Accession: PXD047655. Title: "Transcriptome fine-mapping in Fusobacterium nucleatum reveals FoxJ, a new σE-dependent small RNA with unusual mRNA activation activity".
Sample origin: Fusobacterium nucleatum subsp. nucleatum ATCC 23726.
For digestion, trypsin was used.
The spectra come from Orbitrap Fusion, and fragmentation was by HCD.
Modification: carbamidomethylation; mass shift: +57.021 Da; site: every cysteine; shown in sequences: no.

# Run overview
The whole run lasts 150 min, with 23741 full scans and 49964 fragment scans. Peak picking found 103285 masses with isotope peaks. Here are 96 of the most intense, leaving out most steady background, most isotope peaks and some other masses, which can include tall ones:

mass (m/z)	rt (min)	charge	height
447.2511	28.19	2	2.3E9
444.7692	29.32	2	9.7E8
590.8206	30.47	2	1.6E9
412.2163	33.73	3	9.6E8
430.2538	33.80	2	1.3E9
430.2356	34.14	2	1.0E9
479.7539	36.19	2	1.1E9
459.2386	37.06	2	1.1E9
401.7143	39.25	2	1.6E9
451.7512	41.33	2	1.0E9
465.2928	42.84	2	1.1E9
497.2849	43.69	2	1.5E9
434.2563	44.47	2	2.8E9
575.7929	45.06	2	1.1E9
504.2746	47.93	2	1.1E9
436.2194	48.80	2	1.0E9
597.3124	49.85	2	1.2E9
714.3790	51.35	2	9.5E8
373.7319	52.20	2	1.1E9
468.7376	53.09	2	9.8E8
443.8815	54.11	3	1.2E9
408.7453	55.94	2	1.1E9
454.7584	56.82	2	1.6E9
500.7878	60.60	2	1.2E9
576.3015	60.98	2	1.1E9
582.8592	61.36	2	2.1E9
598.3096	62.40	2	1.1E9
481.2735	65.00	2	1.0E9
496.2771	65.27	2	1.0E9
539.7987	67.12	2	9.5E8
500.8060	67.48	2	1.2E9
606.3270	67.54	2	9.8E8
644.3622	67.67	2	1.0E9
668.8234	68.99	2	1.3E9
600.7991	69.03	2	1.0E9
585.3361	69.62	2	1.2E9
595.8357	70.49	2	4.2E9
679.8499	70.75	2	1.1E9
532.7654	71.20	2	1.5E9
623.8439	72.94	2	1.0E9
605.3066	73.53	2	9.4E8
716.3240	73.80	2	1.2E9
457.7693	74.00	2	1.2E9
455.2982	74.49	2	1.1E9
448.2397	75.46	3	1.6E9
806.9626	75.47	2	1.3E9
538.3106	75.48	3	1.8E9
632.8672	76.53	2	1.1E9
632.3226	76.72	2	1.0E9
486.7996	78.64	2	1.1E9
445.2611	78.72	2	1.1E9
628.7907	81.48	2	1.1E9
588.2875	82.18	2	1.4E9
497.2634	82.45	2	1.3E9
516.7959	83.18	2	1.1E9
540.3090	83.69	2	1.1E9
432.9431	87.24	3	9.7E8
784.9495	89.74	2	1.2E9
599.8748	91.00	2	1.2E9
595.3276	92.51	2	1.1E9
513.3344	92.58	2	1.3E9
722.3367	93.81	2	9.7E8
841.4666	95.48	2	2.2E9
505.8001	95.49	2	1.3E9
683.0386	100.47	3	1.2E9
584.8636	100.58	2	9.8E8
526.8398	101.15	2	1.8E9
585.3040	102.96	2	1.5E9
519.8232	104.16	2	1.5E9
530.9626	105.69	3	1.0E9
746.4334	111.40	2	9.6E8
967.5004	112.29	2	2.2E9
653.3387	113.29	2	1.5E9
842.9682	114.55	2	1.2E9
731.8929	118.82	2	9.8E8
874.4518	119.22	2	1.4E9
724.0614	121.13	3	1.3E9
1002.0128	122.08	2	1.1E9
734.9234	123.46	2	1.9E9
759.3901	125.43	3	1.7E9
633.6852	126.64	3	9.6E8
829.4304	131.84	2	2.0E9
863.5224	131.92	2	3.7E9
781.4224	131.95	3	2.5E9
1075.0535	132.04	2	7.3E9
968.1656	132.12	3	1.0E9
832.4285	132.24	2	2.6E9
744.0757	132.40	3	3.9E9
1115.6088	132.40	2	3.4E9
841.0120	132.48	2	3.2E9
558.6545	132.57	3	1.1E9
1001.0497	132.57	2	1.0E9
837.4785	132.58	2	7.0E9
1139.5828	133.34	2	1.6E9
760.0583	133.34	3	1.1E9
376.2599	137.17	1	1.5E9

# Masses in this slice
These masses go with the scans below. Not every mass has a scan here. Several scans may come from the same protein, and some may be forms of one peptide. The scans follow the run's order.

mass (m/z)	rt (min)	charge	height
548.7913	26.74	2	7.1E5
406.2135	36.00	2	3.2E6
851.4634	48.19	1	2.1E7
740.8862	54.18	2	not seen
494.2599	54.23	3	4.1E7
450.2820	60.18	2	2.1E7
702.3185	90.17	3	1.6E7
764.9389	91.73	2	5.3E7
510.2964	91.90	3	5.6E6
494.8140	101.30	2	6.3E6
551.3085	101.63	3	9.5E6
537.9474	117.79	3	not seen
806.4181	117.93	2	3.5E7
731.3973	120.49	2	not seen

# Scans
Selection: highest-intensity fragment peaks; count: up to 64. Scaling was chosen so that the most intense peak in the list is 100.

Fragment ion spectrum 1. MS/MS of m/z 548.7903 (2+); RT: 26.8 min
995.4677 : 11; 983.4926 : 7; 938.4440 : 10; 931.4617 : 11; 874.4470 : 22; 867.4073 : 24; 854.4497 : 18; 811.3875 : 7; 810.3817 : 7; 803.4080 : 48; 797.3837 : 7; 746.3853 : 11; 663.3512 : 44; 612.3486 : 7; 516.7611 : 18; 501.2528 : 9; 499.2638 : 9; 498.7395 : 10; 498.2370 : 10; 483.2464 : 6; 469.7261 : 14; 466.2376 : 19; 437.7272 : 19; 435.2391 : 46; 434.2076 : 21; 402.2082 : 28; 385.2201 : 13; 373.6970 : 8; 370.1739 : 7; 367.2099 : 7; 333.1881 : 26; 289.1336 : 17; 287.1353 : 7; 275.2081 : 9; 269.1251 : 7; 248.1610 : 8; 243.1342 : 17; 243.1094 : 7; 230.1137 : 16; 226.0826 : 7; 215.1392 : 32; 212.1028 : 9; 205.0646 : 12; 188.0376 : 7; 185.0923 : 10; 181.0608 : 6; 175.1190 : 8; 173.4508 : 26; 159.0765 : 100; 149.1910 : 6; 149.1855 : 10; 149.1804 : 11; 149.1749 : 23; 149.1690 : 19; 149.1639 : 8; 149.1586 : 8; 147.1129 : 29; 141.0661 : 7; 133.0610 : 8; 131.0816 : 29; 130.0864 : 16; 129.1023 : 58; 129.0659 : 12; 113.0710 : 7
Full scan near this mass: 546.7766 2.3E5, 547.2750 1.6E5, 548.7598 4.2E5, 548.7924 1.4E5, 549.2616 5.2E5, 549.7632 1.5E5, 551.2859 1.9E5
Possible peptides: {"IENQLNHTK": "99%"}
Peak annotations: y1+ = 147.1129; y2+ = 248.1610; y3+ = 385.2201; y4+ = 499.2638; y5+ = 612.3486; y7+ = 854.4497; y8+ = 983.4926; b2+ = 243.1342; y1-H2O+ = 129.1023; y1-NH3+ = 130.0864; y3-H2O+ = 367.2099; y8-H2O++ = 483.2464; a2+ = 215.1392

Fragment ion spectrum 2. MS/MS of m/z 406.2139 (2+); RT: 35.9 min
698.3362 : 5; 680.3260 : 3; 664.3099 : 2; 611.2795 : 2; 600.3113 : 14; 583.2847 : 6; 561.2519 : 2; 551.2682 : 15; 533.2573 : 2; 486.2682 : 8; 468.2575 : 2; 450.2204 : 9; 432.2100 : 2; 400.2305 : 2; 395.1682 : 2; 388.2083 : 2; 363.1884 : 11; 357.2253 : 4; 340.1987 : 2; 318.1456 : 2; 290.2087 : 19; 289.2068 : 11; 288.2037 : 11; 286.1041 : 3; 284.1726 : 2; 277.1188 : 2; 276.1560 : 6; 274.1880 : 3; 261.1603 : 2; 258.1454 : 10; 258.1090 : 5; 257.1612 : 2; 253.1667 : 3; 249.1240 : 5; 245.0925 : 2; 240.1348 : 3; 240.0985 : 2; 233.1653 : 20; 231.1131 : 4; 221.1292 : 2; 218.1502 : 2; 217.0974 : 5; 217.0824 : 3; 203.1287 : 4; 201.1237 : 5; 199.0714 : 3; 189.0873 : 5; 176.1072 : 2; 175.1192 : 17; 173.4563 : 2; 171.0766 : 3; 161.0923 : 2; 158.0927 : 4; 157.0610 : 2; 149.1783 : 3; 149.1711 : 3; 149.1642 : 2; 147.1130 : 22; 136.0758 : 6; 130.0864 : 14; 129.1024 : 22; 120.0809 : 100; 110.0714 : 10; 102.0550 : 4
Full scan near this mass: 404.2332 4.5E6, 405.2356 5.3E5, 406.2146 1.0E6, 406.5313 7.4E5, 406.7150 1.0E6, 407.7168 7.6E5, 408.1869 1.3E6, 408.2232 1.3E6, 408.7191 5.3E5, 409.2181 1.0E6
Possible peptides: {"LFTSSEK": "99%"}
Peak annotations: y1+ = 147.1130; y2+ = 276.1560; y3+ = 363.1884; y4+ = 450.2204; y5+ = 551.2682; y6+ = 698.3362; b2+ = 261.1603; y1-H2O+ = 129.1024; y1-NH3+ = 130.0864; y2-H2O+ = 258.1454; y4-H2O+ = 432.2100; y4-NH3++ = 217.0974; y5-H2O+ = 533.2573; y6-H2O+ = 680.3260; a2+ = 233.1653; int. TS-CO = 161.0923; int. TS-H2O = 171.0766; int. TS = 189.0873; int. SE-H2O = 199.0714; int. SE = 217.0824; int. FT-CO = 221.1292; int. FT-H2O = 231.1131; int. FT = 249.1240; E immonium = 102.0550; F immonium = 120.0809

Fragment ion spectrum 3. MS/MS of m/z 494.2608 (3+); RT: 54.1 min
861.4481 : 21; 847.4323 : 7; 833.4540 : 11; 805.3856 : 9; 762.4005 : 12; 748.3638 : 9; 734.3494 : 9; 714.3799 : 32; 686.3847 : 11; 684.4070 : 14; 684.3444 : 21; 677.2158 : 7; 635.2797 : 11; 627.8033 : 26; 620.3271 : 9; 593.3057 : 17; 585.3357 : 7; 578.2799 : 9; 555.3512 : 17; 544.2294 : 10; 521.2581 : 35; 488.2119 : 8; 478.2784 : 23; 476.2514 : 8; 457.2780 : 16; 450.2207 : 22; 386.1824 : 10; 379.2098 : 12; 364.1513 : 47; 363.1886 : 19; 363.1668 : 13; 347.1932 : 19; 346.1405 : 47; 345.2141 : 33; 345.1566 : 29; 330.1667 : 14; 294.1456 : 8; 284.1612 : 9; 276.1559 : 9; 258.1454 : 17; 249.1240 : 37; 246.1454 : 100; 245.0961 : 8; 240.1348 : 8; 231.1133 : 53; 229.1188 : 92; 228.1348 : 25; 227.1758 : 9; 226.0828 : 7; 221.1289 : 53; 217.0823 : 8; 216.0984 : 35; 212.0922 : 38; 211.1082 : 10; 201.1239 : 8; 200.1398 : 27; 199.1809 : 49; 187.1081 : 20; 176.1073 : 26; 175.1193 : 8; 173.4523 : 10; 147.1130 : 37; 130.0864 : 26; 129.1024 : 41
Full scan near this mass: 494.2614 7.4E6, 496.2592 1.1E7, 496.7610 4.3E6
Possible peptides: {"IISRDEFVASSEK": "99%"}
Peak annotations: y1+ = 147.1130; y2+ = 276.1559; y3+ = 363.1886; y4+ = 450.2207; y5+ = 521.2581; y6+ = 620.3271; y11++ = 627.8033; y12++ = 684.3444; b2+ = 227.1758; b5+ = 585.3357; b6+ = 714.3799; b7+ = 861.4481; y1-H2O+ = 129.1024; y1-NH3+ = 130.0864; y2-H2O+ = 258.1454; a2+ = 199.1809; a6+ = 686.3847; a7+ = 833.4540; int. SRDE = 488.2119

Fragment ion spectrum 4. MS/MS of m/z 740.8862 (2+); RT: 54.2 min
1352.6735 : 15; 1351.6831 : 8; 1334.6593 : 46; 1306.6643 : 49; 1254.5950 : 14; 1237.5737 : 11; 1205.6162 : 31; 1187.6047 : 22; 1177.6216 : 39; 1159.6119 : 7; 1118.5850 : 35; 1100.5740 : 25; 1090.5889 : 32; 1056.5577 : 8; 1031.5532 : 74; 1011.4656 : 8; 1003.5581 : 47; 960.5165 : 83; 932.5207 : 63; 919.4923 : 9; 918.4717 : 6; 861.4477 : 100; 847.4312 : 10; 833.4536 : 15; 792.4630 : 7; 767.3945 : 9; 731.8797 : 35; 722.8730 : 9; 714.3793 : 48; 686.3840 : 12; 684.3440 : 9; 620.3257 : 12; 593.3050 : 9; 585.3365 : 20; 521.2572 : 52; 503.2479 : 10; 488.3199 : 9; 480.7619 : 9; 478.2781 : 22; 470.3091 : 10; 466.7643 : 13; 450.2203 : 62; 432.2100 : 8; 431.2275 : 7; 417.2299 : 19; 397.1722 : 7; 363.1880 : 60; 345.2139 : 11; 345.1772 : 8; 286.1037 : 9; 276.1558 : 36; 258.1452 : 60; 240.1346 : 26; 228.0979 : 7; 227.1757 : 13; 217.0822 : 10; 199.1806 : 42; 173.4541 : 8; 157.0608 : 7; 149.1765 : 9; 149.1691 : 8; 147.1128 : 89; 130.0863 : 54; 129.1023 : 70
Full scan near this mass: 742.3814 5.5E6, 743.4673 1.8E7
The same neutral mass as scan 3, in a different charge state and at about the same time. The peaks in common include that scan's b7+, y1+, y2+, y3+, y4+, y5+, y6+ and y12++.
Possible peptides: {"IISRDEFVASSEK": "99%"}
Peak annotations: y1+ = 147.1128; y2+ = 276.1558; y3+ = 363.1880; y4+ = 450.2203; y5+ = 521.2572; y6+ = 620.3257; y7+ = 767.3945; y9+ = 1011.4656; y11+ = 1254.5950; y12++ = 684.3440; b2+ = 227.1757; b4+ = 470.3091; b5+ = 585.3365; b6+ = 714.3793; b7+ = 861.4477; b7++ = 431.2275; b8+ = 960.5165; b8++ = 480.7619; b9+ = 1031.5532; b10+ = 1118.5850; b11+ = 1205.6162; b12+ = 1334.6593; y1-H2O+ = 129.1023; y1-NH3+ = 130.0863; y2-H2O+ = 258.1452; y3-H2O+ = 345.1772; y4-H2O+ = 432.2100; y5-H2O+ = 503.2479; y11-NH3+ = 1237.5737; b10-H2O+ = 1100.5740; b11-H2O+ = 1187.6047; a2+ = 199.1806; a6+ = 686.3840; a7+ = 833.4536; a8+ = 932.5207; a9+ = 1003.5581; a10+ = 1090.5889; a11+ = 1177.6216; a12+ = 1306.6643; precursor-H2O++ = 731.8797; int. SE = 217.0822

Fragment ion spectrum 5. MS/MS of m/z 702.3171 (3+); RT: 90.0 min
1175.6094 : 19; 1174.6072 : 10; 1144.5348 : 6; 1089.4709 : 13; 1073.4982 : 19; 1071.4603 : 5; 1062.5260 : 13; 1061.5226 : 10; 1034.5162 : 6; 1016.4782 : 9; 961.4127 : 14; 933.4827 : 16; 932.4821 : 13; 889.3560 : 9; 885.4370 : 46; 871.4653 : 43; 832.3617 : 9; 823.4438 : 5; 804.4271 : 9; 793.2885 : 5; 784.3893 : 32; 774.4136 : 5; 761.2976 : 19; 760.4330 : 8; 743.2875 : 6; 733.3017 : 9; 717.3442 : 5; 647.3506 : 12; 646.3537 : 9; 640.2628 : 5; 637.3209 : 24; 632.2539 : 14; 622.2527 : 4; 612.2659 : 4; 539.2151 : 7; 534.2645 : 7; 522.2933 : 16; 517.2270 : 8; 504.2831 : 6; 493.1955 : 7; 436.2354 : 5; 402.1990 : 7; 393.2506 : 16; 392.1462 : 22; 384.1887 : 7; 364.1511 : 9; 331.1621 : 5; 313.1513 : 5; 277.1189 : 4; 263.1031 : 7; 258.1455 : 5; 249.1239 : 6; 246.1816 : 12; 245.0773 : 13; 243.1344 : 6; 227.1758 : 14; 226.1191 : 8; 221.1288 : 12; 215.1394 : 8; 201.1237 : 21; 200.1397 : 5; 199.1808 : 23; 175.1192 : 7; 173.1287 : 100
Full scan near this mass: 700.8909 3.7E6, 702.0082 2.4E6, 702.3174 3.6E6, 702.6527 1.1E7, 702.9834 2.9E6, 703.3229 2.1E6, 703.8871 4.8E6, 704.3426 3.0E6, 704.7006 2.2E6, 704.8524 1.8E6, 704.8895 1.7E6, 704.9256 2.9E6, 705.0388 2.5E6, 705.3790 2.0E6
Possible peptides: {"SISDKADDEAGMTFDEFVK": "99%"}
Peak annotations: y2+ = 246.1816; y3+ = 393.2506; y4+ = 522.2933; y5+ = 637.3209; y6+ = 784.3893; y7+ = 885.4370; y8+ = 1016.4782; y9+ = 1073.4982; y10+ = 1144.5348; b2+ = 201.1237; b7+ = 717.3442; b9+ = 961.4127; b11+ = 1089.4709; y4-H2O+ = 504.2831; y6-NH3++ = 384.1887; b11-H2O+ = 1071.4603; a2+ = 173.1287; int. KA = 200.1397; int. TF-CO = 221.1288; int. DE = 245.0773; int. TF = 249.1239; int. FD = 263.1031; int. EF = 277.1189; int. SDK-H2O = 313.1513; int. SDK = 331.1621; int. TFD = 364.1511; int. FDE = 392.1462; int. SDKA = 402.1990; int. TFDE = 493.1955; int. FDEF = 539.2151

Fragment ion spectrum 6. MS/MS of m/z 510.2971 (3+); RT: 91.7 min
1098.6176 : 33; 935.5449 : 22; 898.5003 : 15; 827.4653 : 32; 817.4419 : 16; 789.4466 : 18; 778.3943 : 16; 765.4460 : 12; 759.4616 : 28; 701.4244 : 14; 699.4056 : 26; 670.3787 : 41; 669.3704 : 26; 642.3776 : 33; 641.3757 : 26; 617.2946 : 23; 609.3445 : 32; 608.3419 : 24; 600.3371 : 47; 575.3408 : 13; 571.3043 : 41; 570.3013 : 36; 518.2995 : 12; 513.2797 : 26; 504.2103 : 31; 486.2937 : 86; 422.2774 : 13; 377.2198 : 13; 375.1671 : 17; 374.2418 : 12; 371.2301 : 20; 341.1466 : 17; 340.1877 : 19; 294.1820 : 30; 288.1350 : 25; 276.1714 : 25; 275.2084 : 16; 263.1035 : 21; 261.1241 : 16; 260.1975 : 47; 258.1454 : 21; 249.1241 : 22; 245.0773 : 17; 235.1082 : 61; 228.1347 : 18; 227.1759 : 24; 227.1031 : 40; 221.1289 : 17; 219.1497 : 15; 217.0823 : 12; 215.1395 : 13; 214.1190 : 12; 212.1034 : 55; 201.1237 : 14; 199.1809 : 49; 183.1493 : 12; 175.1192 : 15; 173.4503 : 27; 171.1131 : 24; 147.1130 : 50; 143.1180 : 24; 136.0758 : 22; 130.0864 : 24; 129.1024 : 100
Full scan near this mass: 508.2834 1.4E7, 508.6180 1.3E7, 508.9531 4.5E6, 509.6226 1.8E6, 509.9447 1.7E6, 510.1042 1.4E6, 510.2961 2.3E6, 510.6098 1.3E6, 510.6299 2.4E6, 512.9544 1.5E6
Possible peptides: {"IIFTGVAGAVNPEIK": "99%"}
Peak annotations: y1+ = 147.1130; y2+ = 260.1975; y4+ = 486.2937; y5+ = 600.3371; y6+ = 699.4056; y8+ = 827.4653; y9+ = 898.5003; b2+ = 227.1759; b3+ = 374.2418; y1-H2O+ = 129.1024; y1-NH3+ = 130.0864; y3-H2O+ = 371.2301; a2+ = 199.1809; int. GVA = 228.1347; int. TGV = 258.1454; int. PEI = 340.1877; int. NPE = 341.1466

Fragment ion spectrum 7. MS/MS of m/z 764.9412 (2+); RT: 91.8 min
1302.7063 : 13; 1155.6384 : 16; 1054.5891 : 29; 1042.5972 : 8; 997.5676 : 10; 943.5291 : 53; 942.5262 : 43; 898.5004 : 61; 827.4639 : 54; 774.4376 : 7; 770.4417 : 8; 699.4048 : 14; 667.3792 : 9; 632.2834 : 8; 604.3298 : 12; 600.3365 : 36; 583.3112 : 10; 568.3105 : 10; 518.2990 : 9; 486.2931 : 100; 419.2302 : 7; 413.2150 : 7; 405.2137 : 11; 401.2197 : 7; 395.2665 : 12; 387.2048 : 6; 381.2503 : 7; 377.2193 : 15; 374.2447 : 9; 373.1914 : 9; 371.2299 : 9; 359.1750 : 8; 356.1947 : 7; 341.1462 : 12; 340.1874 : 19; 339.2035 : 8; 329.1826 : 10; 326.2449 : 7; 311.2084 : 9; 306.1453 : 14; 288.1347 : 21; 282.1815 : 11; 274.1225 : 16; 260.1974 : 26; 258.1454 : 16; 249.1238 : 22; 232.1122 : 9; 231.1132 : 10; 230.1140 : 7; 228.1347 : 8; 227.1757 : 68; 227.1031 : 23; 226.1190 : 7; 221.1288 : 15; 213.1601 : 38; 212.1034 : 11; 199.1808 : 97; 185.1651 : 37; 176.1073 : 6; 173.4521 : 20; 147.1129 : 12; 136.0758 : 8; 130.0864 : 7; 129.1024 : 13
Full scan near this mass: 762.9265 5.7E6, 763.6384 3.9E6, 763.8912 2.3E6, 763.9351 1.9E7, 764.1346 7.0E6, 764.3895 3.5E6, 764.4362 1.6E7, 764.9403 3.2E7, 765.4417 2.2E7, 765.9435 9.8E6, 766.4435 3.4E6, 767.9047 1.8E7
The same neutral mass as scan 6, at another charge and at about the same time. Shared peaks include that scan's b3+, y1+, y2+, y4+, y5+, y6+, y8+ and y9+.
Possible peptides: {"IIFTGVAGAVNPEIK": "99%"}
Peak annotations: y1+ = 147.1129; y2+ = 260.1974; y4+ = 486.2931; y5+ = 600.3365; y6+ = 699.4048; y7+ = 770.4417; y8+ = 827.4639; y9+ = 898.5004; y10+ = 997.5676; y11+ = 1054.5891; y12+ = 1155.6384; y13+ = 1302.7063; b2+ = 227.1757; b3+ = 374.2447; y1-H2O+ = 129.1024; y1-NH3+ = 130.0864; y3-H2O+ = 371.2299; y5-NH3+ = 583.3112; a2+ = 199.1808; int. NP = 212.1034; int. FT-CO = 221.1288; int. PE = 227.1031; int. GVA = 228.1347; int. FT-H2O = 231.1132; int. FT = 249.1238; int. TGV = 258.1454; int. FTG-H2O = 288.1347; int. FTG = 306.1453; int. TGVA = 329.1826; int. PEI = 340.1874; int. NPE = 341.1462; int. FTGV = 405.2137; int. IFTG = 419.2302
Probably mixed in: VIICVPAGITQVEK [z=2] - b2+ = 213.1601; b3+ = 326.2449; y5+ = 604.3298; y7+ = 774.4376; y9+ = 942.5262

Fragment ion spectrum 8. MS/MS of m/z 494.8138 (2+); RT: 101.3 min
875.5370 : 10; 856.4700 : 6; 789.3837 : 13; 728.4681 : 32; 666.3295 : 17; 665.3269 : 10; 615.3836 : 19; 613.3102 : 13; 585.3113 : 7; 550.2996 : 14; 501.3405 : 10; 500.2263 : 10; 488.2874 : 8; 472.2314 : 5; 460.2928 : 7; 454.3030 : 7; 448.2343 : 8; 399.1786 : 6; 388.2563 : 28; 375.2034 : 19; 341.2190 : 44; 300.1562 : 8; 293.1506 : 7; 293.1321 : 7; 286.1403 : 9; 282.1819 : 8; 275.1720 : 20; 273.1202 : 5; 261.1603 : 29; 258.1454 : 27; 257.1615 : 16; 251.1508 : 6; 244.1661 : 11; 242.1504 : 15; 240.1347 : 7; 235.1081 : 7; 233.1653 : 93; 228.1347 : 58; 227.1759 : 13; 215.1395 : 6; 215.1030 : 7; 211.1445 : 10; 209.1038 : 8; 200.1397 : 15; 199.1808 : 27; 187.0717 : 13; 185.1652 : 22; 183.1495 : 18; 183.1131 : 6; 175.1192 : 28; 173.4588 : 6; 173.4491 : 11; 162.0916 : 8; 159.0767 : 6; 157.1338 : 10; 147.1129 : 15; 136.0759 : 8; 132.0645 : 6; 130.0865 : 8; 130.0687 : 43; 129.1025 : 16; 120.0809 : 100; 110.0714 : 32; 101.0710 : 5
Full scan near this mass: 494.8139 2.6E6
Possible peptides: {"LFLNILQK": "99%"}
Peak annotations: y1+ = 147.1129; y2+ = 275.1720; y3+ = 388.2563; y4+ = 501.3405; y5+ = 615.3836; y6+ = 728.4681; y7+ = 875.5370; b2+ = 261.1603; b4+ = 488.2874; y1-H2O+ = 129.1025; y1-NH3+ = 130.0865; y2-H2O+ = 257.1615; y2-NH3+ = 258.1454; a2+ = 233.1653; a4+ = 460.2928; int. LNI = 341.2190; int. FLN = 375.2034; int. LNIL = 454.3030; Q immonium = 101.0710; F immonium = 120.0809

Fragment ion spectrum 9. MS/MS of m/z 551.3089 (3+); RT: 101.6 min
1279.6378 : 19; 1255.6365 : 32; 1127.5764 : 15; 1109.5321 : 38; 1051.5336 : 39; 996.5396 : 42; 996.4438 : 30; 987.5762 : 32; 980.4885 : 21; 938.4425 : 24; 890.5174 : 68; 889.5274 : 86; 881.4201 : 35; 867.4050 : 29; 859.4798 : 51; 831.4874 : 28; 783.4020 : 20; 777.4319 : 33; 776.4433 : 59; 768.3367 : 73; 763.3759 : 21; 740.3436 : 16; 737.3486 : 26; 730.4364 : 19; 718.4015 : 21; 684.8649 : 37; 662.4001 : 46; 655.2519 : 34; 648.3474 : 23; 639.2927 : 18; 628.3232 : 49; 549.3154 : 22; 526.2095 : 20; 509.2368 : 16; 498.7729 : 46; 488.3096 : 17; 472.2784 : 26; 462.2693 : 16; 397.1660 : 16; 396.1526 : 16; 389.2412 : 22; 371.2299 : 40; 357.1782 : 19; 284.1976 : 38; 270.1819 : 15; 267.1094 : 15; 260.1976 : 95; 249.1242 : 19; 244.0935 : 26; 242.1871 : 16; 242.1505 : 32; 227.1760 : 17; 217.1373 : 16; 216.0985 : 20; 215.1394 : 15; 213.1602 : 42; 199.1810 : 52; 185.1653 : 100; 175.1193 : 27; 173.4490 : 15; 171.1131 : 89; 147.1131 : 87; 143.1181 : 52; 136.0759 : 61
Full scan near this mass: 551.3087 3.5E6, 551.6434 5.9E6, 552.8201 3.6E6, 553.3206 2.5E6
Possible peptides: {"IGIIGAMHEEIVELK": "99%"}
Peak annotations: y1+ = 147.1131; y2+ = 260.1976; y3+ = 389.2412; y4+ = 488.3096; y6+ = 730.4364; y7+ = 859.4798; y8+ = 996.5396; y8++ = 498.7729; y9+ = 1127.5764; y11+ = 1255.6365; y11++ = 628.3232; y12++ = 684.8649; b2+ = 171.1131; b3+ = 284.1976; b10+ = 1051.5336; y2-H2O+ = 242.1871; y3-H2O+ = 371.2299; a2+ = 143.1181; int. IGA = 242.1505; int. HEE = 396.1526; int. GAMH = 397.1660; int. HEEI = 509.2368

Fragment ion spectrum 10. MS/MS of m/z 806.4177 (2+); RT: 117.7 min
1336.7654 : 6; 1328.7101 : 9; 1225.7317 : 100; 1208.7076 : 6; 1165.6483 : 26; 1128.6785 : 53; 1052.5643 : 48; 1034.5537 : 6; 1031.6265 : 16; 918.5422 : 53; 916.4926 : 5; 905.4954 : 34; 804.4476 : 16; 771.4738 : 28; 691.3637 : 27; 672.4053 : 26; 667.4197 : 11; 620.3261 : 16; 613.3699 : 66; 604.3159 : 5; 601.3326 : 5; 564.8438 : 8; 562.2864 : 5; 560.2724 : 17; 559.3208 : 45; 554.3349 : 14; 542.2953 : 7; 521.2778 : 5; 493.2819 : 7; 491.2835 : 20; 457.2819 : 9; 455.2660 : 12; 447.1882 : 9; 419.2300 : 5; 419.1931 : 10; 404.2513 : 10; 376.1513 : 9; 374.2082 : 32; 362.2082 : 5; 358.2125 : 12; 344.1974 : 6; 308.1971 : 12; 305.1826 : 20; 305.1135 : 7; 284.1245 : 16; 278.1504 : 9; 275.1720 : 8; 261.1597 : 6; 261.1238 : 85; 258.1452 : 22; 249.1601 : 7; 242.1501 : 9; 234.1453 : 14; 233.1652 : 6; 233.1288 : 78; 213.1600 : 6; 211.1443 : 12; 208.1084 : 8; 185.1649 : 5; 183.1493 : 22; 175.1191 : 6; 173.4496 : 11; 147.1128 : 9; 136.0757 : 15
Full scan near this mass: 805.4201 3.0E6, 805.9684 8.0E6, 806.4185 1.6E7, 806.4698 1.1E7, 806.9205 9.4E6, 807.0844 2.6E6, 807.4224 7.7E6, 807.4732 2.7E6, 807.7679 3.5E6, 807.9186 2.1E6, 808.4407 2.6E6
Possible peptides: {"ADPYLFTLAESVASK": "99%"}
Peak annotations: y1+ = 147.1128; y2+ = 234.1453; y3+ = 305.1826; y4+ = 404.2513; y5+ = 491.2835; y6+ = 620.3261; y7+ = 691.3637; y8+ = 804.4476; y9+ = 905.4954; y10+ = 1052.5643; y11+ = 1165.6483; y12+ = 1328.7101; b3+ = 284.1245; b4+ = 447.1882; b5+ = 560.2724; y10-H2O+ = 1034.5537; a4+ = 419.1931; int. LFT-H2O = 344.1974; int. LFT = 362.2082; int. PYL = 374.2082; int. DPY = 376.1513; int. PYLF = 521.2778; Y immonium = 136.0757
Probably mixed in: SGIQPPIFVIPSLSR [z=2] - y1+ = 175.1191; b3+ = 258.1452; y5+ = 559.3208; y6+ = 672.4053; y7+ = 771.4738; y8+ = 918.5422; y9+ = 1031.6265; y10+ = 1128.6785; y11+ = 1225.7317

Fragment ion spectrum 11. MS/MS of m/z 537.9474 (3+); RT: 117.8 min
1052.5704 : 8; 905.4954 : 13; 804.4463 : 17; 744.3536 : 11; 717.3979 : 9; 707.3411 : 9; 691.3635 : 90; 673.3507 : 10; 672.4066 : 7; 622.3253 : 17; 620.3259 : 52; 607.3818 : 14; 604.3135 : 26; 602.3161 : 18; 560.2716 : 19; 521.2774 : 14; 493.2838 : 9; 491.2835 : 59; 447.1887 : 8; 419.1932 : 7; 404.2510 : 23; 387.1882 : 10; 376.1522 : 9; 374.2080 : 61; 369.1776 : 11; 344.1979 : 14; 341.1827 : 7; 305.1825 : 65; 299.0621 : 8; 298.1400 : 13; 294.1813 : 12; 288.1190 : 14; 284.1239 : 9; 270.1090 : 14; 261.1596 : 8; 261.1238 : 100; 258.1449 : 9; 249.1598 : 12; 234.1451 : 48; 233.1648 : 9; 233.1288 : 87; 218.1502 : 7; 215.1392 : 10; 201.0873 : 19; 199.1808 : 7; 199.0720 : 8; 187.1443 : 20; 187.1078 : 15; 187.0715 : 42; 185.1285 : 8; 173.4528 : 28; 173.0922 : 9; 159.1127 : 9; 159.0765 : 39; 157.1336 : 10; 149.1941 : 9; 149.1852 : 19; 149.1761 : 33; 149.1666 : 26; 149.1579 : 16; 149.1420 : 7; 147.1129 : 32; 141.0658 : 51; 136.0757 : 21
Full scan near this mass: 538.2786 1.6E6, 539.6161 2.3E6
The same neutral mass as scan 10, in a different charge state and at about the same time. Recurring here: scan 10's y3+, y4+, y5+, y6+, y7+, y8+, y9+ and y10+.
Possible peptides: {"ADPYLFTLAESVASK": "99%"}
Peak annotations: y1+ = 147.1129; y2+ = 234.1451; y3+ = 305.1825; y4+ = 404.2510; y5+ = 491.2835; y6+ = 620.3259; y7+ = 691.3635; y8+ = 804.4463; y9+ = 905.4954; y10+ = 1052.5704; b2+ = 187.0715; b3+ = 284.1239; b4+ = 447.1887; b5+ = 560.2716; b6+ = 707.3411; y6-H2O+ = 602.3161; y7-H2O+ = 673.3507; a2+ = 159.0765; a4+ = 419.1932; int. LA-CO = 157.1336; int. SV-CO = 159.1127; int. AE-CO = 173.0922; int. LA = 185.1285; int. SV = 187.1078; int. TL-CO = 187.1443; int. AE = 201.0873; int. TL = 215.1392; int. PY-CO = 233.1288; int. LF-CO = 233.1648; int. SVA = 258.1449; int. PY = 261.1238; int. LF = 261.1596; int. AES-H2O = 270.1090; int. AES = 288.1190; int. PYL = 374.2080; int. DPY = 376.1522; int. AESV = 387.1882; int. PYLF = 521.2774; int. PYLFT = 622.3253; Y immonium = 136.0757

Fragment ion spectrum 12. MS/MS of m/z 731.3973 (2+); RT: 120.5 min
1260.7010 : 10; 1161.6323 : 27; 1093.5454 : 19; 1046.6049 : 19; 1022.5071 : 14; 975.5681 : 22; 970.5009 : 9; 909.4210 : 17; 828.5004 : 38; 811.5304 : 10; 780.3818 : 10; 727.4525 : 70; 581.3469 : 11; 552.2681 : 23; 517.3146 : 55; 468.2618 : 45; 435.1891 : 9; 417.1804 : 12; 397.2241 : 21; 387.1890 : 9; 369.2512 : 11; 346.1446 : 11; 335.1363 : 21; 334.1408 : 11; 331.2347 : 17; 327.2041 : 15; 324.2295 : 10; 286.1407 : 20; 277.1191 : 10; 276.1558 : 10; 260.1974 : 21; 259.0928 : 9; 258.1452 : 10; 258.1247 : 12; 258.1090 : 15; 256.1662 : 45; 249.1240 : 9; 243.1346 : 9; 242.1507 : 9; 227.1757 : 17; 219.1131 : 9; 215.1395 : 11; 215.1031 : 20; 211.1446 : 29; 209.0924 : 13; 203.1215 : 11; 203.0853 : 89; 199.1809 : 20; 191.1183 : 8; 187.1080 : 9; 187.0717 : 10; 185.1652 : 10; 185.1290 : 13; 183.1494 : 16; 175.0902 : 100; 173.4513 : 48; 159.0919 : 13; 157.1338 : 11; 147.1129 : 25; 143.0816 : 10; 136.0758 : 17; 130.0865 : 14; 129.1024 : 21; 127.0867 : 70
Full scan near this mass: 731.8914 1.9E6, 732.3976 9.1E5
Possible peptides: {"AALLAIEEVFEEK": "99%"}
Peak annotations: y1+ = 147.1129; y2+ = 276.1558; y4+ = 552.2681; y6+ = 780.3818; y7+ = 909.4210; y8+ = 1022.5071; y9+ = 1093.5454; b2+ = 143.0816; b3+ = 256.1662; b4+ = 369.2512; y1-H2O+ = 129.1024; y1-NH3+ = 130.0865; y2-H2O+ = 258.1452; y3-H2O+ = 387.1890
Probably mixed in: AMVDAFTPIWALK [z=2] - b2+ = 203.0853; y2+ = 260.1974; y3+ = 331.2347; b4+ = 417.1804; y4+ = 517.3146; y6+ = 727.4525; y7+ = 828.5004; y8+ = 975.5681; y9+ = 1046.6049; y10+ = 1161.6323; y11+ = 1260.7010

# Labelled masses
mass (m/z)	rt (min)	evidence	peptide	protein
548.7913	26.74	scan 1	IENQLNHTK	csx8
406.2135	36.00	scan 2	LFTSSEK	csx8
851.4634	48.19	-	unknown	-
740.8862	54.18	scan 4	IISRDEFVASSEK	mtnN
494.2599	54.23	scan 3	IISRDEFVASSEK	mtnN
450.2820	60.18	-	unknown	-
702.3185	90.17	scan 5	SISDKADDEAGMTFDEFVK	mtnN
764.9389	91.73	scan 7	IIFTGVAGAVNPEIK	mtnN
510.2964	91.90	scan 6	IIFTGVAGAVNPEIK	mtnN
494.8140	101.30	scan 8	LFLNILQK	csx8
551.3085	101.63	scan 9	IGIIGAMHEEIVELK	mtnN
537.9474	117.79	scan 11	ADPYLFTLAESVASK	mtnN
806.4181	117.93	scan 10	ADPYLFTLAESVASK	mtnN
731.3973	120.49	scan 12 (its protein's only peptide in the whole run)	AALLAIEEVFEEK	metH (rests on one peptide)

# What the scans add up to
- Scans 1, 2 and 8: 3 peptides of CRISPR-associated protein Csx8 (Provisional) (csx8, D5RD30). These scans cover residues 86-94, 167-173 and 286-293 of its 518 residues.
- Scans 3, 4, 5, 6, 7, 9, 10 and 11: 5 peptides of adenosylhomocysteine nucleosidase (mtnN, D5RA59). These scans cover residues 3-17, 71-85, 123-137, 149-161 and 197-215 of its 233 residues.